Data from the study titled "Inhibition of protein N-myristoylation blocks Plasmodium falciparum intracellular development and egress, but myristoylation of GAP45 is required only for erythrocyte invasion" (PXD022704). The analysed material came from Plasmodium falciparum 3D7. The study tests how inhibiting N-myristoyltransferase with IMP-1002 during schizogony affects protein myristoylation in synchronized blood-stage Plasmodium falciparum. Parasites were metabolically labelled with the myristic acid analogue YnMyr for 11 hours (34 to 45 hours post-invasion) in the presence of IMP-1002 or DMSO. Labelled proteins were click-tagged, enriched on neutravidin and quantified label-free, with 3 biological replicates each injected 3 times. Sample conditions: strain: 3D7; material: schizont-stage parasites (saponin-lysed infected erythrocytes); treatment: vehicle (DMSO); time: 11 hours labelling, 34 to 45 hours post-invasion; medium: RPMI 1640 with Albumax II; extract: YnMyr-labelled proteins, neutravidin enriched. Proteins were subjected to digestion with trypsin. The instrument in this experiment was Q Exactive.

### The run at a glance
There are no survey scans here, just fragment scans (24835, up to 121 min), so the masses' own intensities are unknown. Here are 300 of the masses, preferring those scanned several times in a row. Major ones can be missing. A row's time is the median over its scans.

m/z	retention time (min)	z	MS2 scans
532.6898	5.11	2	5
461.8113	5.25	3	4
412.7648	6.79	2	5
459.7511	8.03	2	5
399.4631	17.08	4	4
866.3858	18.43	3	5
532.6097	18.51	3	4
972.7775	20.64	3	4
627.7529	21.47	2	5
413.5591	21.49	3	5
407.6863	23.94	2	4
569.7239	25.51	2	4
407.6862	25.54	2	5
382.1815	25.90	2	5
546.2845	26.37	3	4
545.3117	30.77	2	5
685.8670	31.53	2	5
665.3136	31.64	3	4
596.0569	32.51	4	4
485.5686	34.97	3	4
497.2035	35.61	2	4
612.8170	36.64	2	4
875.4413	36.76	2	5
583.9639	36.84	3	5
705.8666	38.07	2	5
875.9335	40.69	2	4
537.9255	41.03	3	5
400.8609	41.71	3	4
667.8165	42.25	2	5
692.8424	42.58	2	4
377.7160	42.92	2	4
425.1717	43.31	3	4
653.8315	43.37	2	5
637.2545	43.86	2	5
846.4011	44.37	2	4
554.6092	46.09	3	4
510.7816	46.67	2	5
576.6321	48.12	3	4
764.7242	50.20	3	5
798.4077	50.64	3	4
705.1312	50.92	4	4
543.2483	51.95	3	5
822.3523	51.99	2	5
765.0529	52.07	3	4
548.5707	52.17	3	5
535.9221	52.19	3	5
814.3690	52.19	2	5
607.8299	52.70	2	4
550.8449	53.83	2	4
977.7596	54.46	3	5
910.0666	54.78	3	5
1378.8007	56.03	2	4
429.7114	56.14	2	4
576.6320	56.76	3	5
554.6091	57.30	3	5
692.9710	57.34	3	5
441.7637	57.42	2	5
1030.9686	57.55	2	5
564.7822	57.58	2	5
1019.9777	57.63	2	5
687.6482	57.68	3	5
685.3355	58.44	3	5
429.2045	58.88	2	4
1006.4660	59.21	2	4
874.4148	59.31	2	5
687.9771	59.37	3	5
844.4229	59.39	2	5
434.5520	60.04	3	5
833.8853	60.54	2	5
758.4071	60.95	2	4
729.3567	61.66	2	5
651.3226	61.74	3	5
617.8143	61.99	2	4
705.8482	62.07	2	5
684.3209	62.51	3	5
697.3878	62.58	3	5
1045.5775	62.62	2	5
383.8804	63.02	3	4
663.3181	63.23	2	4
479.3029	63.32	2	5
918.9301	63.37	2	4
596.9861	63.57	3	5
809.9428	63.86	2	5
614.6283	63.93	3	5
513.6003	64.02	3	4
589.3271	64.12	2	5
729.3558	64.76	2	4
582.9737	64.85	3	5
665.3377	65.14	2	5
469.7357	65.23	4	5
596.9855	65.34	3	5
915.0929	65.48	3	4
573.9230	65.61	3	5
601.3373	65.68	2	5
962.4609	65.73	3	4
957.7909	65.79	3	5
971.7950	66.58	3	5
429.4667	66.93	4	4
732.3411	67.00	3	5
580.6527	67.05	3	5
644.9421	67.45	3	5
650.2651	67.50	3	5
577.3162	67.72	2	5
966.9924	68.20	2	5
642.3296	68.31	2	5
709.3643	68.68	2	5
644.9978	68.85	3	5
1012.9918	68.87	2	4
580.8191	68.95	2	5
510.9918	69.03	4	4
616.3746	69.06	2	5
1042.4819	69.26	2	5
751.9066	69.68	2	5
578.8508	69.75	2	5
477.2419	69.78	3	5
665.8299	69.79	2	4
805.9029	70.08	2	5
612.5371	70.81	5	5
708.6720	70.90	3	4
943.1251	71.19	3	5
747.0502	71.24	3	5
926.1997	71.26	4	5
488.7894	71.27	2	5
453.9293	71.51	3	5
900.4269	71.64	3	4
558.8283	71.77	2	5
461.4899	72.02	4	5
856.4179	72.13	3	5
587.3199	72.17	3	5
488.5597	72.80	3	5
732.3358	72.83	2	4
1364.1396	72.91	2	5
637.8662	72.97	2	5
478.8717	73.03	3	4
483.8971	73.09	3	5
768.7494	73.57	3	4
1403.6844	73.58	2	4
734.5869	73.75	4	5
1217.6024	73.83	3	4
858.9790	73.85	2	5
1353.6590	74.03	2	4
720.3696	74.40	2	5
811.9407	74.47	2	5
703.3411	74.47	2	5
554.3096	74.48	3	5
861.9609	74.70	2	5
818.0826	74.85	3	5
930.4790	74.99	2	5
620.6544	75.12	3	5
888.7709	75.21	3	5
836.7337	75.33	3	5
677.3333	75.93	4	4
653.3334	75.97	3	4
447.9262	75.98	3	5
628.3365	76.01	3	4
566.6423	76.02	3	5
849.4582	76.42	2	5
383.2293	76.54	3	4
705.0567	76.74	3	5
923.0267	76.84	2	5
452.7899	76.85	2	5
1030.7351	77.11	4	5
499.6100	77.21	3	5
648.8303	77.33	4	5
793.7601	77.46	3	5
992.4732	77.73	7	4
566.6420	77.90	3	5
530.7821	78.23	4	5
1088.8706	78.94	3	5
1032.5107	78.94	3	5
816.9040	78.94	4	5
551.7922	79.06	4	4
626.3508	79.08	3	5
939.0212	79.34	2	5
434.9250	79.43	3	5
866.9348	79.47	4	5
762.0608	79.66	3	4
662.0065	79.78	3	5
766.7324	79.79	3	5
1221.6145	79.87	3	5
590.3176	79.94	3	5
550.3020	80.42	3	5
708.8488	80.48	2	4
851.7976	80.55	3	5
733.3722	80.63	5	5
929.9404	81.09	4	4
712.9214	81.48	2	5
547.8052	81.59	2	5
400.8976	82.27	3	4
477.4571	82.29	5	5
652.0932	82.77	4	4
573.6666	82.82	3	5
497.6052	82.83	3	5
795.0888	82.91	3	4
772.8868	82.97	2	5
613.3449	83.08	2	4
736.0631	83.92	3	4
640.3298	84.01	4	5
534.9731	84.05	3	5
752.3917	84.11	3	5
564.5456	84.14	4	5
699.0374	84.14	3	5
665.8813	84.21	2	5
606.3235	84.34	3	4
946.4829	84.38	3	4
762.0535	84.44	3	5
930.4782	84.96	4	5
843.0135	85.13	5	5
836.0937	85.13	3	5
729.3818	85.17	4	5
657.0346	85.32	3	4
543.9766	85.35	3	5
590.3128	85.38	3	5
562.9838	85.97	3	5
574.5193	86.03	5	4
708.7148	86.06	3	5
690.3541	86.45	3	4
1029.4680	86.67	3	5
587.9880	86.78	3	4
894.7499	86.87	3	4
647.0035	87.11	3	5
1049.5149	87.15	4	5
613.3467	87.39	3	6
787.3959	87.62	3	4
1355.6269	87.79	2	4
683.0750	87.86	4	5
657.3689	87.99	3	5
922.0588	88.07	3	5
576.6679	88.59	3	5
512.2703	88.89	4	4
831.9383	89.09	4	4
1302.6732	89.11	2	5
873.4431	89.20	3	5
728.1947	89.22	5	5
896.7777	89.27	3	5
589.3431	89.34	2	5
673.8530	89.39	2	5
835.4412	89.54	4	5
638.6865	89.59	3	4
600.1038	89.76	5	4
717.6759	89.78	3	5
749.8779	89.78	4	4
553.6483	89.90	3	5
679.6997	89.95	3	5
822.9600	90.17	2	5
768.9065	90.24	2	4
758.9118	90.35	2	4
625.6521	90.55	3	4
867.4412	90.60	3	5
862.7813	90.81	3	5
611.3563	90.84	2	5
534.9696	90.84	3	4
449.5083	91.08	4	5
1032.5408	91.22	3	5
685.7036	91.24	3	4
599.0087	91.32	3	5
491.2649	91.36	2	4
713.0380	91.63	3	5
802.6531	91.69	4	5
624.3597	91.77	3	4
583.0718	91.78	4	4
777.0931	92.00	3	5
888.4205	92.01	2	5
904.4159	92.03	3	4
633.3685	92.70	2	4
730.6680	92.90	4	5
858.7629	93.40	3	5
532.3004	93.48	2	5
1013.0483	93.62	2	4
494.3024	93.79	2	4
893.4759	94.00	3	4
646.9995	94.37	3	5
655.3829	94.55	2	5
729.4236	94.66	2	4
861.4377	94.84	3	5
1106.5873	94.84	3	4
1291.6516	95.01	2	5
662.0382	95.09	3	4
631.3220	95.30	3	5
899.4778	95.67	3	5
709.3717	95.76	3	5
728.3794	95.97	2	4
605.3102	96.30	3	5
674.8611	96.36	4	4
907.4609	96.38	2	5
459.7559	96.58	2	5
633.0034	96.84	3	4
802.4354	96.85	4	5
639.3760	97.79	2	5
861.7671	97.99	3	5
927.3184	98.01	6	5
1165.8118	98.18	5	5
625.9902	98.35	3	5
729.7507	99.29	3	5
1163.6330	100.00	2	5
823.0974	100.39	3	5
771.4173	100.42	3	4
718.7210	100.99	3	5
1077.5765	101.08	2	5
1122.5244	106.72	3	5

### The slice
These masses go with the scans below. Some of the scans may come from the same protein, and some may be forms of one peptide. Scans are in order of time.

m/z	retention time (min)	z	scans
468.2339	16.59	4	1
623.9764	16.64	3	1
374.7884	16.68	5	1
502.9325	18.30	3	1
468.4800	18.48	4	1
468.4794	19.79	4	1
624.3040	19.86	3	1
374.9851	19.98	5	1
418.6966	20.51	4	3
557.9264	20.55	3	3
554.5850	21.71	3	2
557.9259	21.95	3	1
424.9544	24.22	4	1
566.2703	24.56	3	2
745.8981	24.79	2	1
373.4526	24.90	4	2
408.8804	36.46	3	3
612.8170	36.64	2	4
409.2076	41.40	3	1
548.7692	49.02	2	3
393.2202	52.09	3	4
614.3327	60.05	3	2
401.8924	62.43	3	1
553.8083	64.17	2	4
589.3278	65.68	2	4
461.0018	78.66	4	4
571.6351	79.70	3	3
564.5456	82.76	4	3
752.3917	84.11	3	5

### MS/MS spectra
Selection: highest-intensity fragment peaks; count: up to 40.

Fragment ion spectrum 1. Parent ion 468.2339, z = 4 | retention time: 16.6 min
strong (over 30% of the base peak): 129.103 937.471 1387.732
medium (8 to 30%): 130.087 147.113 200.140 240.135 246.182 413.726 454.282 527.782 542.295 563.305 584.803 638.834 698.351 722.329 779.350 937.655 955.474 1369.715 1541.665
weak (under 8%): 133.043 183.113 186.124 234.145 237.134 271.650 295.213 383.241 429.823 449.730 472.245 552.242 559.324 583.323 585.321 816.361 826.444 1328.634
Possible identities:
* AKINDC[Carbamidomethyl]NVEKDEAHVK (prob. 99%)
Peak identities: [(147.113, "y1+"), (246.182, "y2+"), (383.241, "y3+"), (454.282, "y4+"), (583.323, "y5+"), (698.351, "y6+"), (826.444, "y7+"), (413.726, "y7++"), (527.782, "y9++"), (584.803, "y10++"), (1328.634, "y11+"), (722.329, "y12++"), (779.350, "y13++"), (200.140, "b2+"), (542.295, "b5+"), (271.650, "b5++"), (816.361, "b7+"), (129.103, "y1-H2O+"), (130.087, "y1-NH3+"), (937.471, "y8-H2O+"), (183.113, "b2-NH3+"), (295.213, "b3-H2O+"), (237.134, "HV internal"), (133.043, "imm. C(cam)")]

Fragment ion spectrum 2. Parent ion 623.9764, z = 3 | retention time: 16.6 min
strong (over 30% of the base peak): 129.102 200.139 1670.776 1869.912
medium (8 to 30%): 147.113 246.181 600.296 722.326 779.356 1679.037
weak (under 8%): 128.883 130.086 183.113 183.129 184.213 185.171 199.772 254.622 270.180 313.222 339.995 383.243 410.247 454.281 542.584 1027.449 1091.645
The same neutral mass as scan 1, in a different charge state and at about the same time. Recurring here: that scan's b2+, y1+, y2+, y3+, y4+, y12++ and y13++.
Possible identities:
* AKINDC[Carbamidomethyl]NVEKDEAHVK (prob. 90%)
Peak identities: [(147.113, "y1+"), (246.181, "y2+"), (383.243, "y3+"), (454.281, "y4+"), (722.326, "y12++"), (779.356, "y13++"), (1670.776, "y14+"), (600.296, "y15+++"), (200.139, "b2+"), (313.222, "b3+"), (129.102, "y1-H2O+"), (130.086, "y1-NH3+"), (183.113, "b2-NH3+"), (410.247, "b4-NH3+"), (1027.449, "b9-NH3+"), (1869.912, "precursor+")]

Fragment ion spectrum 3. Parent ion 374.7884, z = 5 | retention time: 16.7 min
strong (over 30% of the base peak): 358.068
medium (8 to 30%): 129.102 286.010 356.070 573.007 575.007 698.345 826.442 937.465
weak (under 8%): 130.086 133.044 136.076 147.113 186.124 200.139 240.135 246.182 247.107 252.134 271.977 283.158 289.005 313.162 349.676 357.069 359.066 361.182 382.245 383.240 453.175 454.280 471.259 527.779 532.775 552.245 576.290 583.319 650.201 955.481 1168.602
The same neutral mass as scan 1, in a different charge state and at about the same time. The peaks in common include scan 1's y1+, y2+, y3+, y4+, y5+, y6+, y7+ and y9++.
Possible identities:
* AKINDC[Carbamidomethyl]NVEKDEAHVK (prob. 99%)
Peak identities: [(147.113, "y1+"), (246.182, "y2+"), (383.240, "y3+"), (454.280, "y4+"), (583.319, "y5+"), (698.345, "y6+"), (349.676, "y6++"), (826.442, "y7+"), (955.481, "y8+"), (527.779, "y9++"), (1168.602, "y10+"), (200.139, "b2+"), (129.102, "y1-H2O+"), (130.086, "y1-NH3+"), (283.158, "y5-H2O++"), (937.465, "y8-H2O+"), (576.290, "y10-NH3++"), (453.175, "DEAH internal"), (471.259, "KIND internal"), (133.044, "imm. C(cam)")]

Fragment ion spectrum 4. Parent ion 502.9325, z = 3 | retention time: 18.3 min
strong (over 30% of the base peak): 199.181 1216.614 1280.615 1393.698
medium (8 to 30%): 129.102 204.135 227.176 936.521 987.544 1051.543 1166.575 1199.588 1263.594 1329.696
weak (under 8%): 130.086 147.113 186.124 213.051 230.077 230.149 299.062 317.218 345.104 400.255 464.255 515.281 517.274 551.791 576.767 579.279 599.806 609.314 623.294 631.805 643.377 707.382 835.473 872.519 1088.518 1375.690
Possible identities:
* LINDDTKKDM[Oxidation]LGK (prob. 99%)
Peak identities: [(147.113, "y1+"), (204.135, "y2+"), (317.218, "y3+"), (464.255, "y4+"), (579.279, "y5+"), (707.382, "y6+"), (835.473, "y7+"), (936.521, "y8+"), (1051.543, "y9+"), (1166.575, "y10+"), (1280.615, "y11+"), (1393.698, "y12+"), (227.176, "b2+"), (129.102, "y1-H2O+"), (130.086, "y1-NH3+"), (186.124, "y2-H2O+"), (400.255, "y4-CH4SO+"), (515.281, "y5-CH4SO+"), (643.377, "y6-CH4SO+"), (872.519, "y8-CH4SO+"), (987.544, "y9-CH4SO+"), (517.274, "y9-H2O++"), (1216.614, "y11-CH4SO+"), (1263.594, "y11-NH3+"), (631.805, "y11-H2O++"), (1329.696, "y12-CH4SO+"), (1375.690, "y12-H2O+"), (199.181, "a2+"), (230.077, "ND internal"), (230.149, "TK internal"), (345.104, "NDD internal")]

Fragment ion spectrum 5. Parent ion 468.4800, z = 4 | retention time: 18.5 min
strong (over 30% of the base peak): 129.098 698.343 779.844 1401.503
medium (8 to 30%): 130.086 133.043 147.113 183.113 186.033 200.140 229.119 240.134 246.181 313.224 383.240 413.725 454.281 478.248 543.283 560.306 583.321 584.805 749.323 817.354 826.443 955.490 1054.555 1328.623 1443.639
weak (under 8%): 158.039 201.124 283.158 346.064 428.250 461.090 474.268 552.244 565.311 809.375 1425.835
Compared with scan 2, the neutral mass is about 0.98 Da heavier. Recurring here: that scan's b2+, b3+, y1+, y2+, y3+ and y4+. Moved by the same mass, divided by the ion's charge: that scan's y13++ to 779.844.
Possible identities:
* AKIN[Deamidated]DC[Carbamidomethyl]NVEKDEAHVK (prob. 99%)
Peak identities: [(147.113, "y1+"), (246.181, "y2+"), (383.240, "y3+"), (454.281, "y4+"), (583.321, "y5+"), (698.343, "y6+"), (826.443, "y7+"), (413.725, "y7++"), (955.490, "y8+"), (478.248, "y8++"), (1054.555, "y9+"), (584.805, "y10++"), (1328.623, "y11+"), (1443.639, "y12+"), (779.844, "y13++"), (200.140, "b2+"), (313.224, "b3+"), (428.250, "b4+"), (543.283, "b5+"), (817.354, "b7+"), (130.086, "y1-NH3+"), (565.311, "y5-H2O+"), (283.158, "y5-H2O++"), (183.113, "b2-NH3+"), (201.124, "IN[Deamidated]-CO internal"), (229.119, "IN[Deamidated] internal"), (133.043, "imm. C(cam)")]

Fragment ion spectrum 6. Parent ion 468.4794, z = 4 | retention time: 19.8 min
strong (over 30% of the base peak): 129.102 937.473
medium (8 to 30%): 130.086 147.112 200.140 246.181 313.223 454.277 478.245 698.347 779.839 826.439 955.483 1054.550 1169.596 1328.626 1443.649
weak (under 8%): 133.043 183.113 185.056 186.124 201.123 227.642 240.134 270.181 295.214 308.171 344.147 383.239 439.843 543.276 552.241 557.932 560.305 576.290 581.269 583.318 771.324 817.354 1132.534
Same precursor as scan 5. Shared peaks include that scan's y6+, y7+, y8+, y8++, y9+, y11+, y12+ and y13++.
Possible identities:
* AKIN[Deamidated]DC[Carbamidomethyl]NVEKDEAHVK (prob. 95%)
Peak identities: [(147.112, "y1+"), (246.181, "y2+"), (383.239, "y3+"), (454.277, "y4+"), (227.642, "y4++"), (583.318, "y5+"), (698.347, "y6+"), (826.439, "y7+"), (955.483, "y8+"), (478.245, "y8++"), (1054.550, "y9+"), (1328.626, "y11+"), (1443.649, "y12+"), (779.839, "y13++"), (200.140, "b2+"), (313.223, "b3+"), (543.276, "b5+"), (817.354, "b7+"), (129.102, "y1-H2O+"), (130.086, "y1-NH3+"), (937.473, "y8-H2O+"), (576.290, "y10-NH3++"), (771.324, "y13-NH3++"), (183.113, "b2-NH3+"), (295.214, "b3-H2O+"), (308.171, "AHV internal"), (344.147, "IN[Deamidated]D internal"), (133.043, "imm. C(cam)")]

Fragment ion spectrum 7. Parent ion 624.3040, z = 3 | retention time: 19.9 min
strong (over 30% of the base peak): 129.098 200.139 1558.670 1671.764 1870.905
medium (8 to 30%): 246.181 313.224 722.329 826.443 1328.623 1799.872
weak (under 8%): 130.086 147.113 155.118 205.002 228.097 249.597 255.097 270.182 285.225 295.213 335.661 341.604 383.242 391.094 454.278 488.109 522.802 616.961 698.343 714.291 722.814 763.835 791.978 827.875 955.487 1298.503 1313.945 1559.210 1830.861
Same neutral mass as scan 5, in a different charge state. Recurring here: that scan's y1+, y2+, y3+, y4+, y6+, y7+, y8+ and y11+.
Possible identities:
* AKIN[Deamidated]DC[Carbamidomethyl]NVEKDEAHVK (prob. 95%)
Peak identities: [(147.113, "y1+"), (246.181, "y2+"), (383.242, "y3+"), (454.278, "y4+"), (698.343, "y6+"), (826.443, "y7+"), (955.487, "y8+"), (1328.623, "y11+"), (722.329, "y12++"), (1558.670, "y13+"), (1671.764, "y14+"), (1799.872, "y15+"), (200.139, "b2+"), (313.224, "b3+"), (130.086, "y1-NH3+"), (827.875, "y14-NH3++"), (295.213, "b3-H2O+"), (285.225, "a3+"), (1870.905, "precursor+"), (391.094, "N[Deamidated]DC[Carbamidomethyl] internal")]

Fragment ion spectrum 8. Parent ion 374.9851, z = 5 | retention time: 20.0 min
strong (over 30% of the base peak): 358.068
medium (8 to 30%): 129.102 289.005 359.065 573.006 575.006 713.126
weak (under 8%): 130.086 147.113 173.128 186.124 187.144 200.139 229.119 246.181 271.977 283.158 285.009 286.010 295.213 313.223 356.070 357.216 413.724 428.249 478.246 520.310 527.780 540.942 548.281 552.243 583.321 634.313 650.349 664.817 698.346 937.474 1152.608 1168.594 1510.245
The same neutral mass as scan 6, at another charge and at about the same time. Shared peaks include scan 6's b2+, b3+, y1+, y2+, y5+, y6+ and y8++.
Possible identities:
* AKIN[Deamidated]DC[Carbamidomethyl]NVEKDEAHVK (prob. 90%)
Peak identities: [(147.113, "y1+"), (246.181, "y2+"), (583.321, "y5+"), (698.346, "y6+"), (413.724, "y7++"), (478.246, "y8++"), (527.780, "y9++"), (1168.594, "y10+"), (664.817, "y11++"), (200.139, "b2+"), (313.223, "b3+"), (428.249, "b4+"), (129.102, "y1-H2O+"), (130.086, "y1-NH3+"), (283.158, "y5-H2O++"), (937.474, "y8-H2O+"), (295.213, "b3-H2O+")]

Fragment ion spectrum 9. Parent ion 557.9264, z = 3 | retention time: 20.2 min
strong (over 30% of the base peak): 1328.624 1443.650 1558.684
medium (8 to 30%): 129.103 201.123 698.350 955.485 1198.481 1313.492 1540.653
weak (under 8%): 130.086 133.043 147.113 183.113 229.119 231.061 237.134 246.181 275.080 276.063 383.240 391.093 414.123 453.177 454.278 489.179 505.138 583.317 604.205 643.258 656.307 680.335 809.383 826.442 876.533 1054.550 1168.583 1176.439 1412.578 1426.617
Relative to scan 6, the neutral mass is about 199.13 Da lighter. Recurring here: that scan's y4+, y5+, y6+, y7+, y8+, y9+, y11+ and y12+.
Possible identities:
* IN[Deamidated]DC[Carbamidomethyl]NVEKDEAHVK (prob. 95%)
Peak identities: [(147.113, "y1+"), (246.181, "y2+"), (383.240, "y3+"), (454.278, "y4+"), (583.317, "y5+"), (698.350, "y6+"), (826.442, "y7+"), (955.485, "y8+"), (1054.550, "y9+"), (1168.583, "y10+"), (1328.624, "y11+"), (1443.650, "y12+"), (1558.684, "y13+"), (229.119, "b2+"), (129.103, "y1-H2O+"), (130.086, "y1-NH3+"), (680.335, "y6-H2O+"), (656.307, "y11-NH3++"), (1540.653, "y13-H2O+"), (201.123, "a2+"), (231.061, "N[Deamidated]D internal"), (237.134, "HV internal"), (275.080, "C[Carbamidomethyl]N internal"), (276.063, "DC[Carbamidomethyl] internal"), (391.093, "N[Deamidated]DC[Carbamidomethyl] internal"), (489.179, "DC[Carbamidomethyl]NV internal"), (505.138, "N[Deamidated]DC[Carbamidomethyl]N internal"), (133.043, "imm. C(cam)")]

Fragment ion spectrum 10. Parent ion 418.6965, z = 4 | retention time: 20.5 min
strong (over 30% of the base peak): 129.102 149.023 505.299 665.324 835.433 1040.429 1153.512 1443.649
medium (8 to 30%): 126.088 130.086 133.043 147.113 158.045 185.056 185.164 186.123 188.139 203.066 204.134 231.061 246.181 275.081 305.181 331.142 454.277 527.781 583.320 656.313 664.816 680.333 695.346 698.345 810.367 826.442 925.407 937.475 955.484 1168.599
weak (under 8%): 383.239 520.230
The same neutral mass as scan 9, at another charge and at about the same time. Shared peaks include that scan's y3+, y4+, y5+, y6+, y7+, y8+, y10+ and y12+.
Possible identities:
* IN[Deamidated]DC[Carbamidomethyl]NVEKDEAHVK (prob. 95%)
Peak identities: [(147.113, "y1+"), (246.181, "y2+"), (383.239, "y3+"), (454.277, "y4+"), (583.320, "y5+"), (698.345, "y6+"), (826.442, "y7+"), (955.484, "y8+"), (527.781, "y9++"), (1168.599, "y10+"), (664.816, "y11++"), (1443.649, "y12+"), (520.230, "y13+++"), (129.102, "y1-H2O+"), (130.086, "y1-NH3+"), (680.333, "y6-H2O+"), (937.475, "y8-H2O+"), (133.043, "imm. C(cam)"), (665.324, "y11++ isotope")]

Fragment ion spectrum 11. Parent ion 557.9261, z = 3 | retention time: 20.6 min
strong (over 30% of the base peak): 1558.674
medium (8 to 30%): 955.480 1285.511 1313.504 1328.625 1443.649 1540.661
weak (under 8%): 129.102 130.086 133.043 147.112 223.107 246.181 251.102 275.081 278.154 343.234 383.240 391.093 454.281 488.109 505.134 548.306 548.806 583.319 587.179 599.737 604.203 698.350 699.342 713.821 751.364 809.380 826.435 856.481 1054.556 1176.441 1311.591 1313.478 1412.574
Same neutral mass as scan 10, in a different charge state and at about the same time. The peaks in common include scan 10's y2+, y3+, y4+, y5+, y6+, y7+, y8+ and y12+.
Possible identities:
* IN[Deamidated]DC[Carbamidomethyl]NVEKDEAHVK (prob. 85%)
* INDC[Carbamidomethyl]N[Deamidated]VEKDEAHVK (prob. 5%)
Peak identities (top candidate): [(147.112, "y1+"), (246.181, "y2+"), (383.240, "y3+"), (454.281, "y4+"), (583.319, "y5+"), (698.350, "y6+"), (826.435, "y7+"), (955.480, "y8+"), (1054.556, "y9+"), (1328.625, "y11+"), (1443.649, "y12+"), (1558.674, "y13+"), (129.102, "y1-H2O+"), (130.086, "y1-NH3+"), (1311.591, "y11-NH3+"), (713.821, "y12-NH3++"), (1540.661, "y13-H2O+"), (275.081, "C[Carbamidomethyl]N internal"), (391.093, "N[Deamidated]DC[Carbamidomethyl] internal"), (505.134, "N[Deamidated]DC[Carbamidomethyl]N internal"), (133.043, "imm. C(cam)")]

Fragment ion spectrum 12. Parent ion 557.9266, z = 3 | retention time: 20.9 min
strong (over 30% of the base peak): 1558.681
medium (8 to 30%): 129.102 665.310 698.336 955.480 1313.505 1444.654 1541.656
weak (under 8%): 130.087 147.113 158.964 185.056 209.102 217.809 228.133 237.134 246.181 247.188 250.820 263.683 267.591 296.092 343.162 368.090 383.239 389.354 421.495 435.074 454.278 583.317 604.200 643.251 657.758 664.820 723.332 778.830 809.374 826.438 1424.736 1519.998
Same precursor as scan 9. A modification may sit on another residue here, which would move the fragments between the two sites. Recurring here: scan 9's y2+, y3+, y4+, y5+, y6+, y7+, y8+ and y13+.
Possible identities:
* INDC[Carbamidomethyl]N[Deamidated]VEKDEAHVK (prob. 95%)
Peak identities: [(147.113, "y1+"), (246.181, "y2+"), (383.239, "y3+"), (454.278, "y4+"), (583.317, "y5+"), (698.336, "y6+"), (826.438, "y7+"), (955.480, "y8+"), (665.310, "y11++"), (1444.654, "y12+"), (1558.681, "y13+"), (228.133, "b2+"), (343.162, "b3+"), (129.102, "y1-H2O+"), (130.087, "y1-NH3+"), (1541.656, "y13-NH3+"), (209.102, "AH internal"), (237.134, "HV internal")]

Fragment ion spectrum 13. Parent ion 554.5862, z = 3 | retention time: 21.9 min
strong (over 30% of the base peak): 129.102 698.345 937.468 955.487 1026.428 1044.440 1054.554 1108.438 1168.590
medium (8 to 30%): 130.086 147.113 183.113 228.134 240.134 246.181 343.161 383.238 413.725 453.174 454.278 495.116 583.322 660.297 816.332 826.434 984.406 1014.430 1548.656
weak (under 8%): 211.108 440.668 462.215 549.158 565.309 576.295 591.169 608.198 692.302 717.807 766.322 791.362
Compared with scan 11, this peptide measures about 10.02 Da lighter. Shared peaks include scan 11's y2+, y3+, y4+, y5+, y6+, y7+, y8+ and y9+. Moved by the same mass: that scan's y13+ to 1548.656.
Possible identities:
* INDC[Trioxidation]NVEKDEAHVK (prob. 90%)
Peak identities: [(147.113, "y1+"), (246.181, "y2+"), (383.238, "y3+"), (454.278, "y4+"), (583.322, "y5+"), (698.345, "y6+"), (826.434, "y7+"), (413.725, "y7++"), (955.487, "y8+"), (1054.554, "y9+"), (1168.590, "y10+"), (660.297, "y11++"), (717.807, "y12++"), (1548.656, "y13+"), (228.134, "b2+"), (343.161, "b3+"), (608.198, "b5+"), (129.102, "y1-H2O+"), (130.086, "y1-NH3+"), (565.309, "y5-H2O+"), (937.468, "y8-H2O+"), (576.295, "y10-NH3++"), (766.322, "y13-NH3++"), (211.108, "b2-NH3+"), (591.169, "b5-NH3+"), (453.174, "DEAH internal"), (495.116, "NDC[Trioxidation]N internal")]

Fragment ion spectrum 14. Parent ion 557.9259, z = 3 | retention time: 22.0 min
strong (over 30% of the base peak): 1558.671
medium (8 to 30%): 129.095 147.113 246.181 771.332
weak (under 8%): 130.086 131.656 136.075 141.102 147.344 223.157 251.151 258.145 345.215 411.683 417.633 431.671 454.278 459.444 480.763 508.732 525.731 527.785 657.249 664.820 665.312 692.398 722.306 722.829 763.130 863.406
The same precursor as scan 11. A modification may sit on another residue here, which would move the fragments between the two sites. Shared peaks include that scan's y1+, y2+, y4+ and y13+.
Possible identities:
* INDC[Carbamidomethyl]N[Deamidated]VEKDEAHVK (prob. 90%)
Peak identities: [(147.113, "y1+"), (246.181, "y2+"), (454.278, "y4+"), (527.785, "y9++"), (665.312, "y11++"), (722.829, "y12++"), (1558.671, "y13+"), (130.086, "y1-NH3+"), (771.332, "y13-NH3++"), (258.145, "EK internal")]

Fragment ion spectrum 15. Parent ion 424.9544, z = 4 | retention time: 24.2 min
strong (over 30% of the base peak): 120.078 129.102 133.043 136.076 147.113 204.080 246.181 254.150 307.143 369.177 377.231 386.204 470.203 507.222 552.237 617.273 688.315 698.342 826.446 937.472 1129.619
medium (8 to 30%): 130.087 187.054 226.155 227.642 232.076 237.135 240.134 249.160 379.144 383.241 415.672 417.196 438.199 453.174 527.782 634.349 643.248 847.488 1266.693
Compared with scan 12, the neutral mass is about 25.03 Da heavier. Shared peaks include scan 12's y1+, y2+, y3+, y6+ and y7+.
Possible identities:
* [Delta:H(2)C(2)]-INDC[Carbamidomethyl]NVEKDEAHVK (prob. 90%)
Peak identities: [(147.113, "y1+"), (246.181, "y2+"), (383.241, "y3+"), (227.642, "y4++"), (698.342, "y6+"), (826.446, "y7+"), (527.782, "y9++"), (254.150, "b2+"), (369.177, "b3+"), (643.248, "b5+"), (129.102, "y1-H2O+"), (130.087, "y1-NH3+"), (937.472, "y8-H2O+"), (226.155, "a2+"), (453.174, "DEAH internal"), (133.043, "imm. C(cam)")]

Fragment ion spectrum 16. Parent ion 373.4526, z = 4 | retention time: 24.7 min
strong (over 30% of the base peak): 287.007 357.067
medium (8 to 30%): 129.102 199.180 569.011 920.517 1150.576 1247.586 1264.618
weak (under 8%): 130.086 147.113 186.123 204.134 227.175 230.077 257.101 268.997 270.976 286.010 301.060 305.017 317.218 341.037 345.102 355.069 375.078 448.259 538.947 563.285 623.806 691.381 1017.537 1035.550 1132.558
Relative to scan 4, this peptide measures about 15.99 Da lighter. Shared peaks include that scan's b2+, y1+, y2+ and y3+. Moved by the same mass: scan 4's y4+ to 448.259, y5+ to 563.285, y6+ to 691.381, y8+ to 920.517, y9+ to 1035.550.
Possible identities:
* LINDDTKKDMLGK (prob. 99%)
Peak identities: [(147.113, "y1+"), (204.134, "y2+"), (317.218, "y3+"), (448.259, "y4+"), (563.285, "y5+"), (691.381, "y6+"), (920.517, "y8+"), (1035.550, "y9+"), (1150.576, "y10+"), (1264.618, "y11+"), (227.175, "b2+"), (129.102, "y1-H2O+"), (130.086, "y1-NH3+"), (186.123, "y2-H2O+"), (1017.537, "y9-H2O+"), (1132.558, "y10-H2O+"), (1247.586, "y11-NH3+"), (623.806, "y11-H2O++"), (199.180, "a2+"), (345.102, "NDD internal")]

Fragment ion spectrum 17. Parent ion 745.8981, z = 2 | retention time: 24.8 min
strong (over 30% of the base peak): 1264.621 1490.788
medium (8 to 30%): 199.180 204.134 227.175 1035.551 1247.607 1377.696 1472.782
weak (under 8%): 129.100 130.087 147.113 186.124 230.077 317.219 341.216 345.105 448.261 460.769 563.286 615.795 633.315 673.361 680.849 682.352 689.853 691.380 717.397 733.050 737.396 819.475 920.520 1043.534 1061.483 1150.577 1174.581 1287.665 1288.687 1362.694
The same neutral mass as scan 16, in a different charge state and at about the same time. Shared peaks include scan 16's y3+, y4+, y5+, y6+, y8+, y9+, y10+ and y11+.
Possible identities:
* LINDDTKKDMLGK (prob. 99%)
Peak identities: [(147.113, "y1+"), (204.134, "y2+"), (317.219, "y3+"), (448.261, "y4+"), (563.286, "y5+"), (691.380, "y6+"), (819.475, "y7+"), (920.520, "y8+"), (460.769, "y8++"), (1035.551, "y9+"), (1150.577, "y10+"), (1264.621, "y11+"), (1377.696, "y12+"), (227.175, "b2+"), (341.216, "b3+"), (1043.534, "b9+"), (1174.581, "b10+"), (1287.665, "b11+"), (130.087, "y1-NH3+"), (186.124, "y2-H2O+"), (673.361, "y6-H2O+"), (1247.607, "y11-NH3+"), (680.849, "y12-NH3++"), (199.180, "a2+"), (737.396, "precursor-NH3++"), (1490.788, "precursor+"), (230.077, "ND internal"), (345.105, "NDD internal")]

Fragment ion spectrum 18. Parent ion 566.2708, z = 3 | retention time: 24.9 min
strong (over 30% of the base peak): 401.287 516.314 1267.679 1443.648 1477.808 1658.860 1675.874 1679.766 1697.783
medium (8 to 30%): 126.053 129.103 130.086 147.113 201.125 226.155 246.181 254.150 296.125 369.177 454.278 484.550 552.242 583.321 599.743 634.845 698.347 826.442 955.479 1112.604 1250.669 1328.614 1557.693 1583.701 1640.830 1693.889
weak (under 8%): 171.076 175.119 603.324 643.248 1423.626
The same neutral mass as scan 15, in a different charge state. Shared peaks include scan 15's b2+, b3+, b5+, y1+, y2+, y6+ and y7+.
Possible identities:
* [Delta:H(2)C(2)]-INDC[Carbamidomethyl]NVEKDEAHVK (prob. 90%)
Peak identities: [(147.113, "y1+"), (246.181, "y2+"), (454.278, "y4+"), (583.321, "y5+"), (698.347, "y6+"), (826.442, "y7+"), (955.479, "y8+"), (1328.614, "y11+"), (1443.648, "y12+"), (1557.693, "y13+"), (254.150, "b2+"), (369.177, "b3+"), (643.248, "b5+"), (129.103, "y1-H2O+"), (130.086, "y1-NH3+"), (226.155, "a2+")]

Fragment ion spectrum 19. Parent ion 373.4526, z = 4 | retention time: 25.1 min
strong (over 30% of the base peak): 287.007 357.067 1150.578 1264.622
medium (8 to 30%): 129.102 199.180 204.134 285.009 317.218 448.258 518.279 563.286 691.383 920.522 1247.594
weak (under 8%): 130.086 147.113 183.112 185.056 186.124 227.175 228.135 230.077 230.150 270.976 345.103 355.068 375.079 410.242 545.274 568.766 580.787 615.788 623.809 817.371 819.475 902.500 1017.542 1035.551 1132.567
The same precursor as scan 16 and at about the same time. The peaks in common include scan 16's y3+, y4+, y5+, y6+, y8+, y9+, y10+ and y11+.
Possible identities:
* LINDDTKKDMLGK (prob. 99%)
Peak identities: [(147.113, "y1+"), (204.134, "y2+"), (317.218, "y3+"), (448.258, "y4+"), (563.286, "y5+"), (691.383, "y6+"), (819.475, "y7+"), (410.242, "y7++"), (920.522, "y8+"), (1035.551, "y9+"), (518.279, "y9++"), (1150.578, "y10+"), (1264.622, "y11+"), (227.175, "b2+"), (129.102, "y1-H2O+"), (130.086, "y1-NH3+"), (186.124, "y2-H2O+"), (545.274, "y5-H2O+"), (1017.542, "y9-H2O+"), (1132.567, "y10-H2O+"), (1247.594, "y11-NH3+"), (623.809, "y11-H2O++"), (199.180, "a2+"), (228.135, "IN internal"), (230.077, "ND internal"), (230.150, "TK internal"), (345.103, "NDD internal")]

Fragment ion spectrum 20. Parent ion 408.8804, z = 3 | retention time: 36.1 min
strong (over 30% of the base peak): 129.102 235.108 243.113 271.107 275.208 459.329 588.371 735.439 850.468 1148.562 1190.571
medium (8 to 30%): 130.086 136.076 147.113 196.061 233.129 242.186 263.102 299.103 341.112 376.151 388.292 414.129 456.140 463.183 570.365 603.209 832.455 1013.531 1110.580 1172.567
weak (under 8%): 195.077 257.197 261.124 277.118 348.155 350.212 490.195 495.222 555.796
Possible identities:
* NPYDFEAIKK (prob. 99%)
Peak identities: [(147.113, "y1+"), (275.208, "y2+"), (388.292, "y3+"), (459.329, "y4+"), (588.371, "y5+"), (735.439, "y6+"), (850.468, "y7+"), (1013.531, "y8+"), (1110.580, "y9+"), (555.796, "y9++"), (490.195, "b4+"), (129.102, "y1-H2O+"), (130.086, "y1-NH3+"), (257.197, "y2-H2O+"), (570.365, "y5-H2O+"), (832.455, "y7-H2O+"), (195.077, "b2-NH3+"), (233.129, "PY-CO internal"), (235.108, "DF-CO internal"), (242.186, "IK internal"), (261.124, "PY internal"), (263.102, "DF internal"), (277.118, "FE internal"), (348.155, "FEA internal"), (376.151, "PYD internal"), (463.183, "DFEA internal"), (136.076, "imm. Y")]

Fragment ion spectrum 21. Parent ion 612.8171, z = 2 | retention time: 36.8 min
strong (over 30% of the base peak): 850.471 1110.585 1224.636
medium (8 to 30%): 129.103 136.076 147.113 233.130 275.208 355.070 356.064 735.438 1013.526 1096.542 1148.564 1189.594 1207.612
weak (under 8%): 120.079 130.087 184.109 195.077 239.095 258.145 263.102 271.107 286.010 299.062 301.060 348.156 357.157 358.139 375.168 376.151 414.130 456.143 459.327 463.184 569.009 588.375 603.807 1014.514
The same neutral mass as scan 20, in a different charge state. Shared peaks include that scan's y1+, y2+, y4+, y5+, y6+, y7+, y8+ and y9+.
Possible identities:
* NPYDFEAIKK (prob. 99%)
Peak identities: [(147.113, "y1+"), (275.208, "y2+"), (459.327, "y4+"), (588.375, "y5+"), (735.438, "y6+"), (850.471, "y7+"), (1013.526, "y8+"), (1110.585, "y9+"), (375.168, "b3+"), (129.103, "y1-H2O+"), (130.087, "y1-NH3+"), (195.077, "b2-NH3+"), (357.157, "b3-H2O+"), (358.139, "b3-NH3+"), (184.109, "a2+"), (603.807, "precursor-H2O++"), (1224.636, "precursor+"), (263.102, "DF internal"), (348.156, "FEA internal"), (376.151, "PYD internal"), (463.184, "DFEA internal"), (120.079, "imm. F"), (136.076, "imm. Y")]

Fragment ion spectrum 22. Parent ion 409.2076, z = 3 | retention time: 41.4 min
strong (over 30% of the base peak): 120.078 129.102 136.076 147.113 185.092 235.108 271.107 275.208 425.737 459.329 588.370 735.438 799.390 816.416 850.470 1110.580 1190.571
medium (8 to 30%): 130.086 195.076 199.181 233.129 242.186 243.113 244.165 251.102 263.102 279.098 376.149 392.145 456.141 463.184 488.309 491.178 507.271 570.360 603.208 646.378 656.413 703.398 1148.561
Compared with scan 21, this peptide measures about 0.98 Da heavier. Recurring here: that scan's y1+, y2+, y4+, y5+, y6+, y7+ and y9+. Moved by the same mass: scan 21's b3+ to 376.149.
Possible identities:
* N[Deamidated]PYDFEAIKK (prob. 98%)
Peak identities: [(147.113, "y1+"), (275.208, "y2+"), (459.329, "y4+"), (588.370, "y5+"), (735.438, "y6+"), (850.470, "y7+"), (425.737, "y7++"), (507.271, "y8++"), (1110.580, "y9+"), (376.149, "b3+"), (491.178, "b4+"), (129.102, "y1-H2O+"), (130.086, "y1-NH3+"), (570.360, "y5-H2O+"), (195.076, "b2-H2O+"), (185.092, "a2+"), (463.184, "a4+"), (235.108, "DF-CO internal"), (242.186, "IK internal"), (251.102, "YD-CO internal"), (263.102, "DF internal"), (279.098, "YD internal"), (392.145, "DFE internal"), (136.076, "imm. Y")]

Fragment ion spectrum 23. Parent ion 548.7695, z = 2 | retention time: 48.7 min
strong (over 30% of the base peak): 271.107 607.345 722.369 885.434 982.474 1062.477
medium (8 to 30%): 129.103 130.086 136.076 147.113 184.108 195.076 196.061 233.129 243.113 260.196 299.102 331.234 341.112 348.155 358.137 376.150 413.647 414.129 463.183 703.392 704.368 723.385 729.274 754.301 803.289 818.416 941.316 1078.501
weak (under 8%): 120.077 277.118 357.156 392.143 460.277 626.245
Relative to scan 20, this peptide measures about 128.09 Da lighter. Recurring here: scan 20's y1+. Moved by the same mass: that scan's y3+ to 260.196 (y2+ here), y4+ to 331.234 (y3+ here), y5+ to 460.277 (y4+ here), y6+ to 607.345 (y5+ here), y7+ to 722.369 (y6+ here).
Possible identities:
* NPYDFEAIK (prob. 99%)
Peak identities: [(147.113, "y1+"), (260.196, "y2+"), (331.234, "y3+"), (460.277, "y4+"), (607.345, "y5+"), (722.369, "y6+"), (885.434, "y7+"), (129.103, "y1-H2O+"), (130.086, "y1-NH3+"), (195.076, "b2-NH3+"), (357.156, "b3-H2O+"), (358.137, "b3-NH3+"), (184.108, "a2+"), (277.118, "FE internal"), (348.155, "FEA internal"), (376.150, "PYD internal"), (392.143, "DFE internal"), (463.183, "DFEA internal"), (136.076, "imm. Y")]

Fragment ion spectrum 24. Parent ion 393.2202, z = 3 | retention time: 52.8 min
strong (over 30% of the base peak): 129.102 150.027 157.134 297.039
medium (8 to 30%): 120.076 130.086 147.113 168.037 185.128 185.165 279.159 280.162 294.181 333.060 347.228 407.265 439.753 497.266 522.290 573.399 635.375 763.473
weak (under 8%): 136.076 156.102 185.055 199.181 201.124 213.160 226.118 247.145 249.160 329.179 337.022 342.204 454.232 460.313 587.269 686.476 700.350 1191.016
Possible identities:
* AIDDKIDLFK (prob. 99%)
Peak identities: [(147.113, "y1+"), (294.181, "y2+"), (407.265, "y3+"), (522.290, "y4+"), (635.375, "y5+"), (763.473, "y6+"), (439.753, "y7++"), (497.266, "y8++"), (185.128, "b2+"), (129.102, "y1-H2O+"), (130.086, "y1-NH3+"), (157.134, "a2+"), (342.204, "IDL internal")]

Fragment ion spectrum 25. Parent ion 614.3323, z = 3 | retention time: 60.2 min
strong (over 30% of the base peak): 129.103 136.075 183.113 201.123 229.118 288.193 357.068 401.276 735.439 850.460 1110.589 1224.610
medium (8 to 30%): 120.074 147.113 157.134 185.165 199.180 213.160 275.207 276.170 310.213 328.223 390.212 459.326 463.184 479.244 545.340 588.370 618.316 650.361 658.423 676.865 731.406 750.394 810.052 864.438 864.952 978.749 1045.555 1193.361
Relative to scan 21, the neutral mass is about 616.36 Da heavier. Shared peaks include that scan's y1+, y2+, y4+, y5+, y6+, y7+ and y9+.
Possible identities:
* IDLFKNPYDFEAIKK (prob. 99%)
Peak identities: [(147.113, "y1+"), (275.207, "y2+"), (459.326, "y4+"), (588.370, "y5+"), (735.439, "y6+"), (850.460, "y7+"), (1110.589, "y9+"), (1224.610, "y10+"), (676.865, "y11++"), (750.394, "y12++"), (864.438, "y14++"), (229.118, "b2+"), (731.406, "b6+"), (129.103, "y1-H2O+"), (618.316, "b10-H2O++"), (201.123, "a2+"), (276.170, "FK internal"), (390.212, "FKN internal"), (463.184, "DFEA internal"), (136.075, "imm. Y")]

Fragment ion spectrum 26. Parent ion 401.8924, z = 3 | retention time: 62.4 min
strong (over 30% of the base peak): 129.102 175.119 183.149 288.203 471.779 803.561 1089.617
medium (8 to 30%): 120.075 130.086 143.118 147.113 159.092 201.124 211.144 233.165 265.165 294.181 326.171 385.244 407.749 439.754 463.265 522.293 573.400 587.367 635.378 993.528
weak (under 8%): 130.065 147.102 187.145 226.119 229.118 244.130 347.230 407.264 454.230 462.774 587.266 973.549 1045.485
Compared with scan 24, this peptide measures about 26.02 Da heavier. Recurring here: scan 24's y1+, y2+, y3+, y4+, y5+ and y7++. Moved by the same mass: scan 24's b2+ to 211.144.
Possible identities:
* [Delta:H(2)C(2)]-AIDDKIDLFK (prob. 85%)
* something unlisted (prob. 15%)
Peak identities: [(147.113, "y1+"), (294.181, "y2+"), (407.264, "y3+"), (522.293, "y4+"), (635.378, "y5+"), (439.754, "y7++"), (993.528, "y8+"), (211.144, "b2+"), (326.171, "b3+"), (129.102, "y1-H2O+"), (130.086, "y1-NH3+"), (183.149, "a2+")]

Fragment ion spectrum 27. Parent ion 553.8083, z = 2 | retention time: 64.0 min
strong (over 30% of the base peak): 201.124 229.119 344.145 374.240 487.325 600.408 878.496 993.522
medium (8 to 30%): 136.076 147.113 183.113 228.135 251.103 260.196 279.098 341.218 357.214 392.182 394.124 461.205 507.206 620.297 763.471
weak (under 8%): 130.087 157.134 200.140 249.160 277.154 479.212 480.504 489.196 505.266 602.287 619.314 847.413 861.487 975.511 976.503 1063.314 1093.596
Possible identities:
* IDDYLINLK (prob. 99%)
Peak identities: [(147.113, "y1+"), (260.196, "y2+"), (374.240, "y3+"), (487.325, "y4+"), (600.408, "y5+"), (763.471, "y6+"), (878.496, "y7+"), (993.522, "y8+"), (229.119, "b2+"), (344.145, "b3+"), (507.206, "b4+"), (620.297, "b5+"), (847.413, "b7+"), (130.087, "y1-NH3+"), (357.214, "y3-NH3+"), (975.511, "y8-H2O+"), (976.503, "y8-NH3+"), (489.196, "b4-H2O+"), (602.287, "b5-H2O+"), (201.124, "a2+"), (479.212, "a4+"), (200.140, "IN-CO internal"), (228.135, "IN internal"), (249.160, "YL-CO internal"), (251.103, "DY-CO internal"), (277.154, "YL internal"), (279.098, "DY internal"), (341.218, "LIN internal"), (392.182, "DYL internal"), (394.124, "DDY internal"), (505.266, "DYLI internal"), (136.076, "imm. Y")]

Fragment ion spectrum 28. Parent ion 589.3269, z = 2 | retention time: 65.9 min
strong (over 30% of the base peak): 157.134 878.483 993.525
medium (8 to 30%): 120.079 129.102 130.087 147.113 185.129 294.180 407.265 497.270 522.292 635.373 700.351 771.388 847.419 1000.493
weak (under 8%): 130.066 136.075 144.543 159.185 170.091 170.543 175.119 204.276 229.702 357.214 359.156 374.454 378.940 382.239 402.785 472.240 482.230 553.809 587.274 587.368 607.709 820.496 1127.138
The same neutral mass as scan 24, at another charge, but 13 min later. Recurring here: that scan's b2+, y1+, y2+, y3+, y4+, y5+ and y8++.
Possible identities:
* AIDDKIDLFK (prob. 99%)
Peak identities: [(147.113, "y1+"), (294.180, "y2+"), (407.265, "y3+"), (522.292, "y4+"), (635.373, "y5+"), (382.239, "y6++"), (993.525, "y8+"), (497.270, "y8++"), (553.809, "y9++"), (185.129, "b2+"), (771.388, "b7+"), (129.102, "y1-H2O+"), (130.087, "y1-NH3+"), (157.134, "a2+"), (357.214, "DKI internal"), (359.156, "DDK internal"), (472.240, "IDDK internal"), (120.079, "imm. F")]

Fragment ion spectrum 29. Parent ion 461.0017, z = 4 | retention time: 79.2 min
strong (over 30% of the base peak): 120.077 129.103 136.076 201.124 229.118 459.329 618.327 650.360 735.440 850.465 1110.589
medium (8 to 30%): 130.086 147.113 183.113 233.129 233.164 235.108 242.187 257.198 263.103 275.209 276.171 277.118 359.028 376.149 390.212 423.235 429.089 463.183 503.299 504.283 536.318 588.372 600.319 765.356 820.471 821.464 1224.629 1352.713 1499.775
The same neutral mass as scan 25, at another charge, but 19 min later. The peaks in common include scan 25's y1+, y2+, y4+, y5+, y6+, y7+, y9+ and y10+.
Possible identities:
* IDLFKNPYDFEAIKK (prob. 99%)
Peak identities: [(147.113, "y1+"), (275.209, "y2+"), (459.329, "y4+"), (588.372, "y5+"), (735.440, "y6+"), (850.465, "y7+"), (1110.589, "y9+"), (1224.629, "y10+"), (1352.713, "y11+"), (1499.775, "y12+"), (229.118, "b2+"), (129.103, "y1-H2O+"), (130.086, "y1-NH3+"), (257.198, "y2-H2O+"), (201.124, "a2+"), (235.108, "DF-CO internal"), (242.187, "IK internal"), (263.103, "DF internal"), (276.171, "FK internal"), (277.118, "FE internal"), (376.149, "PYD internal"), (390.212, "FKN internal"), (463.183, "DFEA internal"), (503.299, "LFKN internal"), (504.283, "DLFK internal"), (136.076, "imm. Y")]
Apparently also in the isolation window: VGINIFTR, charge 2, m/z 460.27; its peaks: y3+ 423.235, y4+ 536.318, y5+ 650.360, y7+ 820.471

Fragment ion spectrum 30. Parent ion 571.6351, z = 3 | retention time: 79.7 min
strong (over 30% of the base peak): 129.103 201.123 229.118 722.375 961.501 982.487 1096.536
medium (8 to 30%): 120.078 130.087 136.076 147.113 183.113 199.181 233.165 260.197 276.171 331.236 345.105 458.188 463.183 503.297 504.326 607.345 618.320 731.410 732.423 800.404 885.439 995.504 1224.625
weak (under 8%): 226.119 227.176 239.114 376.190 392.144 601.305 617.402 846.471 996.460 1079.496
Compared with scan 25, this peptide measures about 128.09 Da lighter. Shared peaks include that scan's b2+, b6+ and y1+. Moved by the same mass: scan 25's y4+ to 331.236 (y3+ here), y6+ to 607.345 (y5+ here), y7+ to 722.375 (y6+ here), y9+ to 982.487 (y8+ here), y10+ to 1096.536 (y9+ here).
Possible identities:
* IDLFKNPYDFEAIK (prob. 99%)
Peak identities: [(147.113, "y1+"), (260.197, "y2+"), (331.236, "y3+"), (607.345, "y5+"), (722.375, "y6+"), (885.439, "y7+"), (982.487, "y8+"), (1096.536, "y9+"), (1224.625, "y10+"), (800.404, "y13++"), (229.118, "b2+"), (731.410, "b6+"), (129.103, "y1-H2O+"), (130.087, "y1-NH3+"), (1079.496, "y9-NH3+"), (201.123, "a2+"), (276.171, "FK internal"), (376.190, "DLF internal"), (392.144, "DFE internal"), (463.183, "DFEA internal"), (503.297, "LFKN internal"), (136.076, "imm. Y")]

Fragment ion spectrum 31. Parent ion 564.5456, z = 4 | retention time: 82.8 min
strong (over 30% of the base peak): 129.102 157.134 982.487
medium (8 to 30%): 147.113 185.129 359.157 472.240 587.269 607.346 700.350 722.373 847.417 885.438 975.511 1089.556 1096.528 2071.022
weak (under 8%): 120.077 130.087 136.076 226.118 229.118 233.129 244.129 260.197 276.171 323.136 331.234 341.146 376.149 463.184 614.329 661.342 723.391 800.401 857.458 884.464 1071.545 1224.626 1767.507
Relative to scan 30, this peptide measures about 542.27 Da heavier. Recurring here: that scan's y3+, y5+, y6+, y7+, y8+, y9+, y10+ and y13++.
Possible identities:
* AIDDKIDLFKNPYDFEAIK (prob. 99%)
Peak identities: [(147.113, "y1+"), (260.197, "y2+"), (331.234, "y3+"), (607.346, "y5+"), (722.373, "y6+"), (885.438, "y7+"), (982.487, "y8+"), (1096.528, "y9+"), (1224.626, "y10+"), (800.401, "y13++"), (614.329, "y15+++"), (2071.022, "y17+"), (185.129, "b2+"), (884.464, "b8+"), (129.102, "y1-H2O+"), (130.087, "y1-NH3+"), (157.134, "a2+"), (229.118, "ID internal"), (244.129, "DK internal"), (276.171, "FK internal"), (359.157, "DDK internal"), (376.149, "PYD internal"), (463.184, "DFEA internal"), (472.240, "IDDK internal"), (136.076, "imm. Y")]

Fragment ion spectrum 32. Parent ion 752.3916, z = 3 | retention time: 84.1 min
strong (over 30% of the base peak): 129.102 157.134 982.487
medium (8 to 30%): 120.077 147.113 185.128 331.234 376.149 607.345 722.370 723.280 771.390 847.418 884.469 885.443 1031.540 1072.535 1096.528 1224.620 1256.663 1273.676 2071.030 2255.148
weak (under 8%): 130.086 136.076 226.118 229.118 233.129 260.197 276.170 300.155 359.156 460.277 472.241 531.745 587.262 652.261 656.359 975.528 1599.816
The same neutral mass as scan 31, in a different charge state. Shared peaks include scan 31's y3+, y5+, y6+, y7+, y8+, y9+, y10+ and y17+.
Possible identities:
* AIDDKIDLFKNPYDFEAIK (prob. 99%)
Peak identities: [(147.113, "y1+"), (260.197, "y2+"), (331.234, "y3+"), (460.277, "y4+"), (607.345, "y5+"), (722.370, "y6+"), (885.443, "y7+"), (982.487, "y8+"), (1096.528, "y9+"), (1224.620, "y10+"), (1599.816, "y13+"), (2071.030, "y17+"), (185.128, "b2+"), (300.155, "b3+"), (656.359, "b6+"), (771.390, "b7+"), (884.469, "b8+"), (1031.540, "b9+"), (1273.676, "b11+"), (129.102, "y1-H2O+"), (130.086, "y1-NH3+"), (1256.663, "b11-NH3+"), (157.134, "a2+"), (2255.148, "precursor+"), (229.118, "ID internal"), (276.170, "FK internal"), (359.156, "DDK internal"), (376.149, "PYD internal"), (472.241, "IDDK internal"), (652.261, "PYDFE internal"), (136.076, "imm. Y")]

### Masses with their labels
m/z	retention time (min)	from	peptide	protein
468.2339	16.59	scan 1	AKINDC[Carbamidomethyl]NVEKDEAHVK	MSP1
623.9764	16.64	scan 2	AKINDC[Carbamidomethyl]NVEKDEAHVK	MSP1
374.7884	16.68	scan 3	AKINDC[Carbamidomethyl]NVEKDEAHVK	MSP1
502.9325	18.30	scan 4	LINDDTKKDM[Oxidation]LGK	MSP1
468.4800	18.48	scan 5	AKIN[Deamidated]DC[Carbamidomethyl]NVEKDEAHVK	MSP1
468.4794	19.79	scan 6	AKIN[Deamidated]DC[Carbamidomethyl]NVEKDEAHVK	MSP1
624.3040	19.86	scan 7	AKIN[Deamidated]DC[Carbamidomethyl]NVEKDEAHVK	MSP1
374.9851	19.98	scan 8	AKIN[Deamidated]DC[Carbamidomethyl]NVEKDEAHVK	MSP1
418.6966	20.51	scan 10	IN[Deamidated]DC[Carbamidomethyl]NVEKDEAHVK	MSP1
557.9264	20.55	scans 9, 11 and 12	IN[Deamidated]DC[Carbamidomethyl]NVEKDEAHVK	MSP1
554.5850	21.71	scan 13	INDC[Trioxidation]NVEKDEAHVK	MSP1
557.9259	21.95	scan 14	INDC[Carbamidomethyl]N[Deamidated]VEKDEAHVK	MSP1
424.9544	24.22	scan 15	[Delta:H(2)C(2)]-INDC[Carbamidomethyl]NVEKDEAHVK	MSP1
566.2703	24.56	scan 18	[Delta:H(2)C(2)]-INDC[Carbamidomethyl]NVEKDEAHVK	MSP1
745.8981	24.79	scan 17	LINDDTKKDMLGK	MSP1
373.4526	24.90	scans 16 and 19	LINDDTKKDMLGK	MSP1
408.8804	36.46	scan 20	NPYDFEAIKK	MSP1
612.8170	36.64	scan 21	NPYDFEAIKK	MSP1
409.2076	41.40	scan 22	N[Deamidated]PYDFEAIKK	MSP1
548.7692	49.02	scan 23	NPYDFEAIK	MSP1
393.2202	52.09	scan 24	AIDDKIDLFK	MSP1
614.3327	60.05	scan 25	IDLFKNPYDFEAIKK	MSP1
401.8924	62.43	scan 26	[Delta:H(2)C(2)]-AIDDKIDLFK	MSP1
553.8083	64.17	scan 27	IDDYLINLK	MSP1
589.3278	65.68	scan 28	AIDDKIDLFK	MSP1
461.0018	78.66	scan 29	IDLFKNPYDFEAIKK	MSP1
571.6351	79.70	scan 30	IDLFKNPYDFEAIK	MSP1
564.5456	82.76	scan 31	AIDDKIDLFKNPYDFEAIK	MSP1
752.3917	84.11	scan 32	AIDDKIDLFKNPYDFEAIK	MSP1

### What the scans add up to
- Scans 1, 2, 3, 4, 5, 6, 7, 8, 9, 10, 11, 12, 13, 14, 15, 16, 17, 18, 19, 20, 21, 22, 23, 24, 25, 26, 27, 28, 29, 30, 31 and 32: 10 peptides of Merozoite surface protein 1 (MSP1, Q8I0U8). These scans cover residues 1514-1538 and 1547-1579 of its 1720 residues.